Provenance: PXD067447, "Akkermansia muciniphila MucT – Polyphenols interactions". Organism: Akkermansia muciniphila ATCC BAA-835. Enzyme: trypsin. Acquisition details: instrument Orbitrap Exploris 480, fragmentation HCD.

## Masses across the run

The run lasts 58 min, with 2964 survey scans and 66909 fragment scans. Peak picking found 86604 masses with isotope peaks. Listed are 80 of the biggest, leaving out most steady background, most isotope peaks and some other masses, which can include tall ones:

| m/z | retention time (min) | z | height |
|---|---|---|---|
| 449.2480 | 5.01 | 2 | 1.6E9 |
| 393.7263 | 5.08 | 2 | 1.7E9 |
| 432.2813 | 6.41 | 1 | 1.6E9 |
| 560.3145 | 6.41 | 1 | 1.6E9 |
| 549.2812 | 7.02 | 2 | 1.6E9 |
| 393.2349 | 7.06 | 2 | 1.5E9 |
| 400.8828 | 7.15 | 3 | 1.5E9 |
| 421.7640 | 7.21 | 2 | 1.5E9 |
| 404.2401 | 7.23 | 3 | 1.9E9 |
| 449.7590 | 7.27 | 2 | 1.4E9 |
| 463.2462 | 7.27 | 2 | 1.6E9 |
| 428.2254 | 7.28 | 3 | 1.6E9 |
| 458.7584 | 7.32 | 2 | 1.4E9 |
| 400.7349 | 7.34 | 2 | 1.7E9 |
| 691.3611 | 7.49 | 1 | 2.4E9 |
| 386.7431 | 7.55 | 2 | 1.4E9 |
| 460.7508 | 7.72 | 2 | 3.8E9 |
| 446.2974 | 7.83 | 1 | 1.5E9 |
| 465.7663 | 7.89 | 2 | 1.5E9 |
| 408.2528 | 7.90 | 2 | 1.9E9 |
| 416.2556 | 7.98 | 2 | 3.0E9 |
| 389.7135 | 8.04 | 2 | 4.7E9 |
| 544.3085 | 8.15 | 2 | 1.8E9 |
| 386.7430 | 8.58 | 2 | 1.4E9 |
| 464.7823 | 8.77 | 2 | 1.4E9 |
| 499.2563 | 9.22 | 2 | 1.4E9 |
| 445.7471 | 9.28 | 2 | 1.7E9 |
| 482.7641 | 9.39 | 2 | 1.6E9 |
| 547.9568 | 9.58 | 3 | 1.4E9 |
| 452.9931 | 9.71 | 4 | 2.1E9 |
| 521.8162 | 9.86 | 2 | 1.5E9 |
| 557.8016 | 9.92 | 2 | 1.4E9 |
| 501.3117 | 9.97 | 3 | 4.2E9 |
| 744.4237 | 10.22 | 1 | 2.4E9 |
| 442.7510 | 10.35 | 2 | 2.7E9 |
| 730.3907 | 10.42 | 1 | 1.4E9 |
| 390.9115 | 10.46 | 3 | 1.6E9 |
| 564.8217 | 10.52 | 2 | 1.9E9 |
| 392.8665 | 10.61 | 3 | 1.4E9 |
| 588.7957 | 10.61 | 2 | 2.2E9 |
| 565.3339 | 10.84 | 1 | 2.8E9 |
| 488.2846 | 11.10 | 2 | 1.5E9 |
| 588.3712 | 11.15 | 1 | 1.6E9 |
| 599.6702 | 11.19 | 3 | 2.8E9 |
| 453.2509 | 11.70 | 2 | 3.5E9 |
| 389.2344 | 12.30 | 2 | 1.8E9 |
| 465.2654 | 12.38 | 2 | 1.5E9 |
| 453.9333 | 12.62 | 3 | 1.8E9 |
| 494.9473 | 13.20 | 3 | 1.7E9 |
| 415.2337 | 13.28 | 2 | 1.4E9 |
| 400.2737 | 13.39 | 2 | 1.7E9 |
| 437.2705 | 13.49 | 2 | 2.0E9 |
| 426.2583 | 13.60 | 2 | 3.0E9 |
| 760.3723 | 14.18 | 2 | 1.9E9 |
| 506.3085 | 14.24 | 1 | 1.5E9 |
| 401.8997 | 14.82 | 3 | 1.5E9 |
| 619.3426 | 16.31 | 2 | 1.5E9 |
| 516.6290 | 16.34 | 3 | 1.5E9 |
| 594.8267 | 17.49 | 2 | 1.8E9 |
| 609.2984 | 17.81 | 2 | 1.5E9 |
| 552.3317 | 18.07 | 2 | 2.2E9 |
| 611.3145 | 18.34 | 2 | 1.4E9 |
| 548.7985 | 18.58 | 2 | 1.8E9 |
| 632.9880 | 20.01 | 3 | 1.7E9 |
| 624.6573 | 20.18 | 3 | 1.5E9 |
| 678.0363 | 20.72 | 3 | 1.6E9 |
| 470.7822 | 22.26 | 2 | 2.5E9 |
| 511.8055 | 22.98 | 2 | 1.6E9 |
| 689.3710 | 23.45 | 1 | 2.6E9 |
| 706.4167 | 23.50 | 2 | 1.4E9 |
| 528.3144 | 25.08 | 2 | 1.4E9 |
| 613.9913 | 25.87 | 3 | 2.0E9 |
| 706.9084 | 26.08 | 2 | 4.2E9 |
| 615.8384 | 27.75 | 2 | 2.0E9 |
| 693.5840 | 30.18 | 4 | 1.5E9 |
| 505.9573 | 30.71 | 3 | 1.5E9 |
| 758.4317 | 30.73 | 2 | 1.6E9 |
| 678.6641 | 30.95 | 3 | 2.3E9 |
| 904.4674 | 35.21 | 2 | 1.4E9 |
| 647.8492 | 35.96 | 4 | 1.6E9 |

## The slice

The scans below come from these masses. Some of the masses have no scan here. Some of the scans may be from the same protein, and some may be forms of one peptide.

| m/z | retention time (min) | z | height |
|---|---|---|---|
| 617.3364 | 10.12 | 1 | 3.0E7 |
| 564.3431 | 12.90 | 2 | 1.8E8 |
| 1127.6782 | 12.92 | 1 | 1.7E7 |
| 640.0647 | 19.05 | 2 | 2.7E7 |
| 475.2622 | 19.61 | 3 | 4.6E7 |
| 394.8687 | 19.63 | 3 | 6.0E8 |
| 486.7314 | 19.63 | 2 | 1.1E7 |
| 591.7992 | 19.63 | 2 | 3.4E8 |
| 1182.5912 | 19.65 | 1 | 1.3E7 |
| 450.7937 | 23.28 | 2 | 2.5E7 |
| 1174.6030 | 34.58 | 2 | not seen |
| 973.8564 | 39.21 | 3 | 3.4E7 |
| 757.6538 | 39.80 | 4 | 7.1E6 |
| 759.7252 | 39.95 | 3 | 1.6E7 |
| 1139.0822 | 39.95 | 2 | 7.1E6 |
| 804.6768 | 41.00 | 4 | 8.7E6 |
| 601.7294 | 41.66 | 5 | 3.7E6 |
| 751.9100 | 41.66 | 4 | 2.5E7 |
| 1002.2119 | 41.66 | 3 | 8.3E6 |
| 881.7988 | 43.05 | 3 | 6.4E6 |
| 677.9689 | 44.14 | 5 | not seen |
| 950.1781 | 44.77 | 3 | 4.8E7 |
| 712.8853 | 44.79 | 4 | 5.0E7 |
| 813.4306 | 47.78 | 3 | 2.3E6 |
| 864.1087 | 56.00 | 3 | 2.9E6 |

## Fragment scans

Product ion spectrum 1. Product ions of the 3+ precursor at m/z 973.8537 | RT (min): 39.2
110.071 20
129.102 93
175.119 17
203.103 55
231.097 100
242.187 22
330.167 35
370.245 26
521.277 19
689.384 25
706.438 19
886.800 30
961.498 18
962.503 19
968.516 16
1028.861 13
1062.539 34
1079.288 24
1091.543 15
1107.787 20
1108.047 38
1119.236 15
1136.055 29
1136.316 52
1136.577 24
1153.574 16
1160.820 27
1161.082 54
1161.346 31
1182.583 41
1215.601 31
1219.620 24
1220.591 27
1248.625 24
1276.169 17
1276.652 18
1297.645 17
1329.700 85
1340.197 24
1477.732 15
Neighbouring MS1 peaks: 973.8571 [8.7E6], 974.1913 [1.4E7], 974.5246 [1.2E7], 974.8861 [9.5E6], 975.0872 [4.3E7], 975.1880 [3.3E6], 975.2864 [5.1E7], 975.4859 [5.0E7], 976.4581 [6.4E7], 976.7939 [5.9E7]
Sequence: IKQINEALAKYGIGSIEEAEQLC(pam)LSK
Match probability: 40%
Ion assignments:
521.277  y4
962.503  y8
1091.543  y9
1220.591  y10
1477.732  y13
242.187  b2
370.245  b3
129.102  y1-H2O
1153.574  y21-NH3(2+)

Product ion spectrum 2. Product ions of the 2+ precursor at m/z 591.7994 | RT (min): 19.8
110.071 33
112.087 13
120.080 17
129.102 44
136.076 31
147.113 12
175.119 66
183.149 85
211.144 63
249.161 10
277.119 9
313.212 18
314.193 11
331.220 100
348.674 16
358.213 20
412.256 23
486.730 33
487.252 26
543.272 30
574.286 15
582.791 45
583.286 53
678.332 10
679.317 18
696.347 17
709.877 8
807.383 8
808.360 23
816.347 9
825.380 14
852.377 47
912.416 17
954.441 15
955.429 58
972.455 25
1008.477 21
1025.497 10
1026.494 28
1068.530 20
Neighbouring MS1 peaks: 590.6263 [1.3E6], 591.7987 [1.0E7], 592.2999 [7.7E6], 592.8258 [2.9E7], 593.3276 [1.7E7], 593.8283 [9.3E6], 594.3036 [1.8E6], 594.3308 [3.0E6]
Sequence: PLFESYDRR
Match probability: 99%
Ion assignments:
175.119  y1
331.220  y2
696.347  y5
348.674  y5(2+)
825.380  y6
972.455  y7
486.730  y7(2+)
543.272  y8(2+)
211.144  b2
358.213  b3
487.252  b4
574.286  b5
852.377  b7
1008.477  b8
313.212  y2-H2O
314.193  y2-NH3
678.332  y5-H2O
679.317  y5-NH3
808.360  y6-NH3
954.441  y7-H2O
955.429  y7-NH3
183.149  a2
582.791  precursor-H2O(2+)
583.286  precursor-NH3(2+)
277.119  internal FE
112.087  immonium R-NH3
120.080  immonium F
136.076  immonium Y

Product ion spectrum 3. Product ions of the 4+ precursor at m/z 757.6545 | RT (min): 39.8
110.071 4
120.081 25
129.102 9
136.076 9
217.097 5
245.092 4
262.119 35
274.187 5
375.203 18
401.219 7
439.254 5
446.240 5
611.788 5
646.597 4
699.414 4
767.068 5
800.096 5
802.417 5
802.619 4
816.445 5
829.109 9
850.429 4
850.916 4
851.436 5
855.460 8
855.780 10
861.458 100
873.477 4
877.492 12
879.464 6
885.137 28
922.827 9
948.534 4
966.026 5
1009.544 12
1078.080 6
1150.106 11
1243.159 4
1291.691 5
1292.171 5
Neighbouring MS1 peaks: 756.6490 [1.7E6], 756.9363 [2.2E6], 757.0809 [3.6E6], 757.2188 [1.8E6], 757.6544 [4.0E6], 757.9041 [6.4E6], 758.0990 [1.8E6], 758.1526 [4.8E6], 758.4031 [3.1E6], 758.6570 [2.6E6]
Sequence: FNLAPSVGSHSWLSSLLRQEVGMKEVR
Match probability: 90%
Ion assignments:
274.187  y2
816.445  y14(2+)
966.026  y16(2+)
1009.544  y17(2+)
1078.080  y18(2+)
1150.106  y20(2+)
767.068  y20(3+)
800.096  y21(3+)
1243.159  y22(2+)
829.109  y22(3+)
1291.691  y23(2+)
861.458  y23(3+)
885.137  y24(3+)
922.827  y25(3+)
262.119  b2
375.203  b3
446.240  b4
401.219  y7-NH3(2+)
245.092  b2-NH3
110.071  immonium H
120.081  immonium F

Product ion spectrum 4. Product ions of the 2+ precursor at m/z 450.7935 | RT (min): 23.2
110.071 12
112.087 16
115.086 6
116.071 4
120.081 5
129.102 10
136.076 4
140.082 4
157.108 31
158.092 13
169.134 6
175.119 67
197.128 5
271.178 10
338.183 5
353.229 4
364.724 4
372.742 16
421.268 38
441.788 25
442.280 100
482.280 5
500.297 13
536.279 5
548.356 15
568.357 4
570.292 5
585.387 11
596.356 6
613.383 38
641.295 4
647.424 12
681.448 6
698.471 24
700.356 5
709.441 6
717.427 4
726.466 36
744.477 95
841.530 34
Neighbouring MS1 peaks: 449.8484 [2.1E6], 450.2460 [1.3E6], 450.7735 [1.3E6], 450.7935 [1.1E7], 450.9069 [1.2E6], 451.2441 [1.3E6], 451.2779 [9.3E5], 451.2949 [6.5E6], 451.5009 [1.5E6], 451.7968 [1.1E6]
Sequence: RPVFLLR
Match probability: 99%
Ion assignments:
175.119  y1
548.356  y4
647.424  y5
744.477  y6
372.742  y6(2+)
353.229  b3
500.297  b4
613.383  b5
726.466  b6
157.108  y1-H2O
158.092  y1-NH3
271.178  y2-NH3
596.356  b5-NH3
709.441  b6-NH3
585.387  a5
698.471  a6
441.788  precursor-H2O(2+)
442.280  precursor-NH3(2+)
169.134  internal PV-CO
197.128  internal PV
112.087  immonium R-NH3
120.081  immonium F

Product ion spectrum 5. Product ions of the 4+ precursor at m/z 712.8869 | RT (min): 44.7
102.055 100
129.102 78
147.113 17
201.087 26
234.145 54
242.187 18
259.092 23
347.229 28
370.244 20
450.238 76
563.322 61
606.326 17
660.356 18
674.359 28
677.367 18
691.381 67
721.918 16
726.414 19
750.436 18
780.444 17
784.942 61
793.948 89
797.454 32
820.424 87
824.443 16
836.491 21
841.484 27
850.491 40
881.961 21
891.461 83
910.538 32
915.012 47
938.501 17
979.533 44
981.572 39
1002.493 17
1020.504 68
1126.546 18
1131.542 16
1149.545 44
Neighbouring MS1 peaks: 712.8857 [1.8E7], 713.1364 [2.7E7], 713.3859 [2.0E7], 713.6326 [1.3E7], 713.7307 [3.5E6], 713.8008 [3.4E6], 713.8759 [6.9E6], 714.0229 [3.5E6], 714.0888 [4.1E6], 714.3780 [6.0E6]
Sequence: IKQINEALAKYGIGSIEEAEQLCLSK
Match probability: 99%
Ion assignments:
147.113  y1
234.145  y2
347.229  y3
450.238  y4
563.322  y5
691.381  y6
820.424  y7
891.461  y8
1020.504  y9
1149.545  y10
242.187  b2
370.244  b3
726.414  b6
797.454  b7
910.538  b8
981.572  b9
721.918  b13(2+)
750.436  b14(2+)
793.948  b15(2+)
850.491  b16(2+)
915.012  b17(2+)
979.533  b18(2+)
129.102  y1-H2O
674.359  y6-NH3
1002.493  y9-H2O
1131.542  y10-H2O
784.942  b15-H2O(2+)
841.484  b16-H2O(2+)
201.087  internal EA
259.092  internal EE
102.055  immonium E

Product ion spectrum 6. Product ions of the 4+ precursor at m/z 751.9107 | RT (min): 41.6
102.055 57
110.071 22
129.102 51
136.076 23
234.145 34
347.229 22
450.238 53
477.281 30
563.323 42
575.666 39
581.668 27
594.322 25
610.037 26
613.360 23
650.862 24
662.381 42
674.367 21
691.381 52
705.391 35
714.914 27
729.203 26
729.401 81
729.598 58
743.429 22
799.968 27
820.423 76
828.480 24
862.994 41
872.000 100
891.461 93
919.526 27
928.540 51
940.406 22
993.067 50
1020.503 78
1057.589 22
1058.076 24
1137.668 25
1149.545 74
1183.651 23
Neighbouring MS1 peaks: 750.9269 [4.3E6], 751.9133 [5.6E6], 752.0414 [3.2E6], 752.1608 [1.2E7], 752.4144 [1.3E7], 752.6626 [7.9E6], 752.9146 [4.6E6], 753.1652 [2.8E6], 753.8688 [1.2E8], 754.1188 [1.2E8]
Relative to scan 5, this peptide measures about 156.10 Da heavier. Recurring here: that scan's y3, y4, y5, y6, y7, y8, y9 and y10. Moved by the same mass, divided by the ion's charge: scan 5's b9 to 1137.668 (b10 here), b13(2+) to 799.968 (b14(2+) here), b14(2+) to 828.480 (b15(2+) here), b15(2+) to 872.000 (b16(2+) here), b16(2+) to 928.540 (b17(2+) here).
Sequence: RIKQINEALAKYGIGSIEEAEQLCLSK
Match probability: 99%
Ion assignments:
234.145  y2
347.229  y3
450.238  y4
563.323  y5
691.381  y6
820.423  y7
891.461  y8
1020.503  y9
1149.545  y10
477.281  b8(2+)
1137.668  b10
714.914  b12(2+)
743.429  b13(2+)
799.968  b14(2+)
828.480  b15(2+)
872.000  b16(2+)
581.668  b16(3+)
928.540  b17(2+)
993.067  b18(2+)
662.381  b18(3+)
1057.589  b19(2+)
705.391  b19(3+)
129.102  y1-H2O
862.994  b16-H2O(2+)
102.055  immonium E
136.076  immonium Y

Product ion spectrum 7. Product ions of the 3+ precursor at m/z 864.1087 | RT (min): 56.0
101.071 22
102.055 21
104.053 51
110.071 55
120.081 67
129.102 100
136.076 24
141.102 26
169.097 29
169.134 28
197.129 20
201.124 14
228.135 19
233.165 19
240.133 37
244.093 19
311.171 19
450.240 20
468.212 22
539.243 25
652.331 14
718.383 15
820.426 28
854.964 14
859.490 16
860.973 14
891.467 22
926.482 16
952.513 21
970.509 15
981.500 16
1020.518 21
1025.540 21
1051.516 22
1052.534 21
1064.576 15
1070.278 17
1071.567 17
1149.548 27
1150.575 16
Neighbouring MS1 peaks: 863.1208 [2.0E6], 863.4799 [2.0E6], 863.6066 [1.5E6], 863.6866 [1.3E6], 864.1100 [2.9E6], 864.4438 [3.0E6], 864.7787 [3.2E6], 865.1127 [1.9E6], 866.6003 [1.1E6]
Against scan 5, this peptide measures about 258.21 Da lighter. Shared peaks include that scan's y4, y7, y8, y9 and y10. Shifted by that mass: scan 5's b7 to 539.243 (b5 here), b8 to 652.331 (b6 here).
Sequence: (pyro)-QINEALAKYGIGSIEEAEQLCLSK
Match probability: 90%
Ion assignments:
450.240  y4
820.426  y7
891.467  y8
1020.518  y9
1149.548  y10
468.212  b4
539.243  b5
652.331  b6
1071.567  b10
129.102  y1-H2O
197.129  a2
311.171  a3
228.135  internal GIG
101.071  immonium Q
102.055  immonium E
136.076  immonium Y

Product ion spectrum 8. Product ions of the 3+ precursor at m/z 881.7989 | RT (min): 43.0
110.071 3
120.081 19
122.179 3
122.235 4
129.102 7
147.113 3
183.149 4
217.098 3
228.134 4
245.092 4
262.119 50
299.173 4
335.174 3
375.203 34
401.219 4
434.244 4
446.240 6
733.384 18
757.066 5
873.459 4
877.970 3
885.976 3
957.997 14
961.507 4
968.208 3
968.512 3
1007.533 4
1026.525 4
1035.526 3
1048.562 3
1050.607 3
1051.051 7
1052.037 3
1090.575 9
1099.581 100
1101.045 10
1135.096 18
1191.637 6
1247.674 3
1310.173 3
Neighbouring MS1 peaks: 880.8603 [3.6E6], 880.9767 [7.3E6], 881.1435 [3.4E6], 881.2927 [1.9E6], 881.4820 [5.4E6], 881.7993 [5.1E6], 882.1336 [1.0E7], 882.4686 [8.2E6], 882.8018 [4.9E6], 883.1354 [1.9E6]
Compared with scan 3, the neutral mass is about 384.21 Da lighter. Recurring here: that scan's b2, b3 and b4. Shifted by that mass, divided by the ion's charge: that scan's y18(2+) to 885.976 (y15(2+) here), y20(2+) to 957.997 (y17(2+) here), y22(2+) to 1051.051 (y19(2+) here), y23(2+) to 1099.581 (y20(2+) here), y24(3+) to 757.066 (y21(3+) here).
Sequence: FNLAPSVGSHSWLSSLLRQEVGMK
Match probability: 90%
Ion assignments:
147.113  y1
335.174  y3
434.244  y4
1247.674  y11
885.976  y15(2+)
957.997  y17(2+)
1007.533  y18(2+)
1051.051  y19(2+)
1099.581  y20(2+)
1135.096  y21(2+)
757.066  y21(3+)
1191.637  y22(2+)
262.119  b2
375.203  b3
446.240  b4
873.459  b9
129.102  y1-H2O
1090.575  y20-H2O(2+)
245.092  b2-NH3
968.512  b18-NH3(2+)
228.134  internal NL
299.173  internal NLA
110.071  immonium H
120.081  immonium F

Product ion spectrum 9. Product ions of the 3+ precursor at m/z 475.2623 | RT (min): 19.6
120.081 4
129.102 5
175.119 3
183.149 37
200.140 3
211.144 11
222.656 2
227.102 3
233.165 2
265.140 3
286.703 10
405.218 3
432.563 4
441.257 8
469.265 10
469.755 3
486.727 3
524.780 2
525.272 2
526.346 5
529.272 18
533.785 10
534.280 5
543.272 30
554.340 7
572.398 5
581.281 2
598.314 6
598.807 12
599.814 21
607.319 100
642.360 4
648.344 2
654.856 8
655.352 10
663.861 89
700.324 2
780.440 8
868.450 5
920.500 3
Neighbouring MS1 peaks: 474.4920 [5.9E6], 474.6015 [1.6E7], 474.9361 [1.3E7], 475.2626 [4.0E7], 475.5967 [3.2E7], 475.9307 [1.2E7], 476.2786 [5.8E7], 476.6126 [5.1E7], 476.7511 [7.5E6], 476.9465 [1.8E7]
Compared with scan 2, this peptide measures about 241.18 Da heavier. The peaks in common include scan 2's b2. Moved by the same mass, divided by the ion's charge: that scan's y2 to 572.398 (y4 here), y5(2+) to 469.265 (y7(2+) here), y7(2+) to 607.319 (y9(2+) here), y8(2+) to 663.861 (y10(2+) here).
Sequence: PLFESYDRRIK
Match probability: 99%
Ion assignments:
572.398  y4
286.703  y4(2+)
469.265  y7(2+)
533.785  y8(2+)
607.319  y9(2+)
405.218  y9(3+)
663.861  y10(2+)
211.144  b2
129.102  y1-H2O
200.140  y3-NH3(2+)
920.500  y7-NH3
524.780  y8-H2O(2+)
525.272  y8-NH3(2+)
598.314  y9-H2O(2+)
598.807  y9-NH3(2+)
654.856  y10-H2O(2+)
655.352  y10-NH3(2+)
183.149  a2
120.081  immonium F
Likely also present: VRGQIPELPQER, charge 3, m/z 474.60; its peaks: y1 175.119, b4 441.257, y4 529.272, b5 554.340, y5 642.360, b7 780.440, y7 868.450

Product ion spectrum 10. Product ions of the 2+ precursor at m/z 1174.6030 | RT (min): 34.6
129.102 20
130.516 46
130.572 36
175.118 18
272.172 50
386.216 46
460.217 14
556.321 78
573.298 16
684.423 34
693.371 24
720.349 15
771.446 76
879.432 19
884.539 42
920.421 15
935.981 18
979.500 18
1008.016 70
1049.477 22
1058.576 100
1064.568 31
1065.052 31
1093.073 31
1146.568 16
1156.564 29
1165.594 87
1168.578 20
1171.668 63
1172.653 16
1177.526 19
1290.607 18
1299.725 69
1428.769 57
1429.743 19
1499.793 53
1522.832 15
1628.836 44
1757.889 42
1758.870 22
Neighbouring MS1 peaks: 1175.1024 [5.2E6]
Sequence: YGIGSIEEAEQLC(pam)LSKGINPR
Match probability: 90%
Ion assignments:
175.118  y1
272.172  y2
386.216  y3
556.321  y5
684.423  y6
771.446  y7
884.539  y8
1058.576  y9
1171.668  y10
1299.725  y11
1428.769  y12
1499.793  y13
1628.836  y14
1757.889  y15
879.432  y15(2+)
935.981  y16(2+)
979.500  y17(2+)
1008.016  y18(2+)
1064.568  y19(2+)
1093.073  y20(2+)
720.349  b7
920.421  b9
1049.477  b10
1177.526  b11
1290.607  b12
460.217  b5-H2O
573.298  b6-H2O
1165.594  precursor-H2O(2+)

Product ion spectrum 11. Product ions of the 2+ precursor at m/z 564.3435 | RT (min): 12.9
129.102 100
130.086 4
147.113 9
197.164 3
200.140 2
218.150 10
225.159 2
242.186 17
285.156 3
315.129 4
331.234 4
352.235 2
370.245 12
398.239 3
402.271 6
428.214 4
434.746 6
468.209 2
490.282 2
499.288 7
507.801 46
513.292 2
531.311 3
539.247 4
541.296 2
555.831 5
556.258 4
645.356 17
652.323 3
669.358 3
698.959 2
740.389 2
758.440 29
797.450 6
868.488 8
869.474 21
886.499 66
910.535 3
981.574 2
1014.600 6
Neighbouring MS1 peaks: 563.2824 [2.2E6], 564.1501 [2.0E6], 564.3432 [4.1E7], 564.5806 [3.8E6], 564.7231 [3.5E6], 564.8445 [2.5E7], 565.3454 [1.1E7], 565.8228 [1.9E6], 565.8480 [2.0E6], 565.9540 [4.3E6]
Compared with scan 5, this peptide measures about 1720.85 Da lighter. Shared peaks include scan 5's b2, b3, b7, b8, b9 and y1.
Sequence: IKQINEALAK
Match probability: 99%
Ion assignments:
147.113  y1
218.150  y2
331.234  y3
402.271  y4
531.311  y5
645.356  y6
758.440  y7
886.499  y8
1014.600  y9
507.801  y9(2+)
242.186  b2
370.245  b3
797.450  b7
910.535  b8
981.574  b9
129.102  y1-H2O
130.086  y1-NH3
200.140  y2-H2O
868.488  y8-H2O
869.474  y8-NH3
434.746  y8-H2O(2+)
499.288  y9-NH3(2+)
225.159  b2-NH3
352.235  b3-H2O
555.831  precursor-NH3(2+)
315.129  internal NEA
428.214  internal INEA

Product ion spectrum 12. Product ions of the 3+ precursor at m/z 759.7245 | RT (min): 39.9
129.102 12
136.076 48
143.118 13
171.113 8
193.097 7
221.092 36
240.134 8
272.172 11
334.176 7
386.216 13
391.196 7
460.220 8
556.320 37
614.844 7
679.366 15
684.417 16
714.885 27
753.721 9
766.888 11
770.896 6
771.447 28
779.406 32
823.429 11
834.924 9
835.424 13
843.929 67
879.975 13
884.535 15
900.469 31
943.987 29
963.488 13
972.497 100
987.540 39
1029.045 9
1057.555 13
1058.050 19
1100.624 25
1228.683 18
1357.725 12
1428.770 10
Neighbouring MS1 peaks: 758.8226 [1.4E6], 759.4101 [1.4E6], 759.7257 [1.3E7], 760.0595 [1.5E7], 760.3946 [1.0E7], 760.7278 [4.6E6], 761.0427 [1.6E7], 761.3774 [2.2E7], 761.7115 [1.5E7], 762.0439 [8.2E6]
Compared with scan 10, this peptide measures about 71.04 Da lighter. Recurring here: scan 10's y2, y3, y5, y6, y7 and y8. Shifted by that mass: scan 10's y9 to 987.540, y10 to 1100.624, y11 to 1228.683, y12 to 1357.725, y13 to 1428.770.
Sequence: YGIGSIEEAEQLCLSKGINPR
Match probability: 99%
Ion assignments:
272.172  y2
386.216  y3
556.320  y5
684.417  y6
771.447  y7
884.535  y8
987.540  y9
1100.624  y10
1228.683  y11
614.844  y11(2+)
1357.725  y12
679.366  y12(2+)
1428.770  y13
714.885  y13(2+)
779.406  y14(2+)
843.929  y15(2+)
900.469  y16(2+)
943.987  y17(2+)
972.497  y18(2+)
1029.045  y19(2+)
1057.555  y20(2+)
221.092  b2
334.176  b3
391.196  b4
770.896  y14-NH3(2+)
834.924  y15-H2O(2+)
963.488  y18-H2O(2+)
460.220  b5-H2O
193.097  a2
753.721  precursor-H2O(3+)
143.118  internal GI-CO
171.113  internal GI
136.076  immonium Y
835.424  y15-H2O(2+) isotope
1058.050  y20(2+) isotope

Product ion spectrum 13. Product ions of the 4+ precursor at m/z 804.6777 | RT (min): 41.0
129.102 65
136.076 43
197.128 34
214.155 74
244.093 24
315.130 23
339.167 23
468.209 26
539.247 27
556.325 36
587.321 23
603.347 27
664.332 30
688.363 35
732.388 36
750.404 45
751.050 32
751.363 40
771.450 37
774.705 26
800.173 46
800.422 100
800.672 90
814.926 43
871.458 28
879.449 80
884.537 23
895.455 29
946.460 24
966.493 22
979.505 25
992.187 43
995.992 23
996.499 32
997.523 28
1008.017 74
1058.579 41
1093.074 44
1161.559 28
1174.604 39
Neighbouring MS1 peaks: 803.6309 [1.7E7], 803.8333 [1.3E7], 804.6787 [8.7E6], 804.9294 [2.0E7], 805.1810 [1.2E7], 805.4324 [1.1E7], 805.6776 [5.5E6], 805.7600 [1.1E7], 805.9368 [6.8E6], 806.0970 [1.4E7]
Sequence: QINEALAKYGIGSIEEAEQLC(pam)LSKGINPR
Match probability: 40%
Ion assignments:
556.325  y5
771.450  y7
884.537  y8
1058.579  y9
750.404  y13(2+)
814.926  y14(2+)
879.449  y15(2+)
979.505  y17(2+)
1008.017  y18(2+)
1093.074  y20(2+)
1174.604  y21(2+)
992.187  y27(3+)
339.167  b3-NH3
468.209  b4-NH3
539.247  b5-NH3
214.155  a2
800.173  precursor-H2O(4+)
800.422  precursor-NH3(4+)
244.093  internal NE
315.130  internal NEA
136.076  immonium Y
800.672  precursor-NH3(4+) isotope

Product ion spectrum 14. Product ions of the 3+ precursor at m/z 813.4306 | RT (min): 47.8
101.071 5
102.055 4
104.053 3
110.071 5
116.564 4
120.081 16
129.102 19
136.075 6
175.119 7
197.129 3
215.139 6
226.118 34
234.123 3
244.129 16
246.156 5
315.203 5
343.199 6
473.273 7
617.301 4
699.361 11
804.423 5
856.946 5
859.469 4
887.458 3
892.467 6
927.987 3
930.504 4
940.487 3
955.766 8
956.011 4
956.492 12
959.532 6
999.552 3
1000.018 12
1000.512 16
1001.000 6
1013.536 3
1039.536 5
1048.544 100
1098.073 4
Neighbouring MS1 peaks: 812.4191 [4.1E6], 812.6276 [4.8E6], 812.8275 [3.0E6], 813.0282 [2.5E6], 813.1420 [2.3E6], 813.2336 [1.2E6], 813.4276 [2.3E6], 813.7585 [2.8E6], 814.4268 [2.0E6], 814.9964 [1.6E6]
Sequence: GSVVPSGAASWYQALRTGLSQFR
Match probability: 90%
Ion assignments:
175.119  y1
856.946  y14(2+)
892.467  y15(2+)
927.987  y16(2+)
956.492  y17(2+)
1000.018  y18(2+)
1048.544  y19(2+)
1098.073  y20(2+)
244.129  b3
343.199  b4
804.423  y13-H2O(2+)
1039.536  y19-H2O(2+)
226.118  b3-H2O
315.203  a4
197.129  internal VP
101.071  immonium Q
120.081  immonium F
136.075  immonium Y
1000.512  y18(2+) isotope

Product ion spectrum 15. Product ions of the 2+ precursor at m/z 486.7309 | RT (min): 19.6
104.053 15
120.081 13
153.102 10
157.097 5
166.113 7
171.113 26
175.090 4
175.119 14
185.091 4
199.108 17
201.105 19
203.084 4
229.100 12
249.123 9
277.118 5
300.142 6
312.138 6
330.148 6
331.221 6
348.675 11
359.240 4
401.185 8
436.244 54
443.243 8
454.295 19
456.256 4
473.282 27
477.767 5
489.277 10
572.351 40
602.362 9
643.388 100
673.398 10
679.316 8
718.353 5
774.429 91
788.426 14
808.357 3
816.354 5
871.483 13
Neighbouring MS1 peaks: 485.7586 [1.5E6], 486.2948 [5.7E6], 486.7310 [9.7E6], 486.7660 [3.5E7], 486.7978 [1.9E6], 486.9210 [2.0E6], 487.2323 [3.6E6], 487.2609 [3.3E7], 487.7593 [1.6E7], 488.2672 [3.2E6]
Sequence: no peptide assigned

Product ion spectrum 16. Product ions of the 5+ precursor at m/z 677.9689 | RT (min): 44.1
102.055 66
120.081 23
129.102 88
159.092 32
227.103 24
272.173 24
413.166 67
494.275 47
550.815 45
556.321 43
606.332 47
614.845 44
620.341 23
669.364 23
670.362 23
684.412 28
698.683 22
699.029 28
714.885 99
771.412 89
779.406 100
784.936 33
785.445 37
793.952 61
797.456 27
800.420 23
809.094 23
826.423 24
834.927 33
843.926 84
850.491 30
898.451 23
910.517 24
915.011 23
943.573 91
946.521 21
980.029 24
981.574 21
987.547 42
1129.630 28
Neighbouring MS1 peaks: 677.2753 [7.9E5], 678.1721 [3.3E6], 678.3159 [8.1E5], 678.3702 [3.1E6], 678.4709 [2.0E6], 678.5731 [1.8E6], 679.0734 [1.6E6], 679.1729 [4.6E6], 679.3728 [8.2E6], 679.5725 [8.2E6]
Against scan 5, the neutral mass is about 537.29 Da heavier. Shared peaks include that scan's b7, b9, b15(2+), b16(2+) and b17(2+). Moved by the same mass: that scan's y1 to 684.412 (y6 here), y4 to 987.547 (y9 here).
Sequence: IKQINEALAKYGIGSIEEAEQLCLSKGINPR
Match probability: 90%
Ion assignments:
272.173  y2
556.321  y5
684.412  y6
987.547  y9
494.275  y9(2+)
550.815  y10(2+)
614.845  y11(2+)
714.885  y13(2+)
779.406  y14(2+)
843.926  y15(2+)
797.456  b7
981.574  b9
793.952  b15(2+)
850.491  b16(2+)
915.011  b17(2+)
606.332  y11-NH3(2+)
670.362  y12-H2O(2+)
834.927  y15-H2O(2+)
784.936  b15-H2O(2+)
102.055  immonium E
785.445  b15-H2O(2+) isotope

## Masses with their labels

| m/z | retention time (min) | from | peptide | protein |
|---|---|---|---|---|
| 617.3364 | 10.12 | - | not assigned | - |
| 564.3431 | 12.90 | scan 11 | IKQINEALAK | GGGtGRT protein (B2UNK1) |
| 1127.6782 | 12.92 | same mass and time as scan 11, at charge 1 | IKQINEALAK | GGGtGRT protein (B2UNK1) |
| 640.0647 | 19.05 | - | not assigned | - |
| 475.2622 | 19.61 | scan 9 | PLFESYDRRIK | GGGtGRT protein (B2UNK1) |
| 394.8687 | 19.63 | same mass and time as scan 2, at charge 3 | PLFESYDRR | GGGtGRT protein (B2UNK1) |
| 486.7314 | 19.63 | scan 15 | not assigned | - |
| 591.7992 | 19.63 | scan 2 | PLFESYDRR | GGGtGRT protein (B2UNK1) |
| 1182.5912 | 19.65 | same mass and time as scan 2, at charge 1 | PLFESYDRR | GGGtGRT protein (B2UNK1) |
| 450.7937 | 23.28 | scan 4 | RPVFLLR | Peptidase C51 domain-containing protein (B2UPH4) |
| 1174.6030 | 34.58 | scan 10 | YGIGSIEEAEQLC(pam)LSKGINPR | GGGtGRT protein (B2UNK1) |
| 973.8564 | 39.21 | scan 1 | IKQINEALAKYGIGSIEEAEQLC(pam)LSK (only a guess) | GGGtGRT protein (B2UNK1), if the peptide is right |
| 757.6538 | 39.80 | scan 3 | FNLAPSVGSHSWLSSLLRQEVGMKEVR | Peptidase C51 domain-containing protein (B2UPH4) |
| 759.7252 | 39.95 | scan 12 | YGIGSIEEAEQLCLSKGINPR | GGGtGRT protein (B2UNK1) |
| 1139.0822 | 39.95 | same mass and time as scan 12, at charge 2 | YGIGSIEEAEQLCLSKGINPR | GGGtGRT protein (B2UNK1) |
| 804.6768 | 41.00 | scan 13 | QINEALAKYGIGSIEEAEQLC(pam)LSKGINPR (only a guess) | GGGtGRT protein (B2UNK1), if the peptide is right |
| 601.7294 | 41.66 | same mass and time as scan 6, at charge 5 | RIKQINEALAKYGIGSIEEAEQLCLSK | GGGtGRT protein (B2UNK1) |
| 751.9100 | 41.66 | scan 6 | RIKQINEALAKYGIGSIEEAEQLCLSK | GGGtGRT protein (B2UNK1) |
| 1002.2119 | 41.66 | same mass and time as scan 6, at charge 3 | RIKQINEALAKYGIGSIEEAEQLCLSK | GGGtGRT protein (B2UNK1) |
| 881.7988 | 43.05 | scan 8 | FNLAPSVGSHSWLSSLLRQEVGMK | Peptidase C51 domain-containing protein (B2UPH4) |
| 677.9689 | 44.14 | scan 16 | IKQINEALAKYGIGSIEEAEQLCLSKGINPR | GGGtGRT protein (B2UNK1) |
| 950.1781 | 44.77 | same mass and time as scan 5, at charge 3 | IKQINEALAKYGIGSIEEAEQLCLSK | GGGtGRT protein (B2UNK1) |
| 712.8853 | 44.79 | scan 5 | IKQINEALAKYGIGSIEEAEQLCLSK | GGGtGRT protein (B2UNK1) |
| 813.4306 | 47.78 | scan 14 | GSVVPSGAASWYQALRTGLSQFR | Peptidase C51 domain-containing protein (B2UPH4) |
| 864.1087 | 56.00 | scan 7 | (pyro)-QINEALAKYGIGSIEEAEQLCLSK | GGGtGRT protein (B2UNK1) |

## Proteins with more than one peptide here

- Scans 2, 5, 6, 7, 9, 10, 11, 12 and 16: 8 peptides of GGGtGRT protein (Amuc_1903, B2UNK1). These scans cover residues 2-41 of its 335 residues. Scans 1 and 13 may belong here too.
- Scans 3, 4, 8 and 14: 4 peptides of Peptidase C51 domain-containing protein (Amuc_0614, B2UPH4). These scans cover residues 29-51, 79-85 and 234-260 of its 268 residues.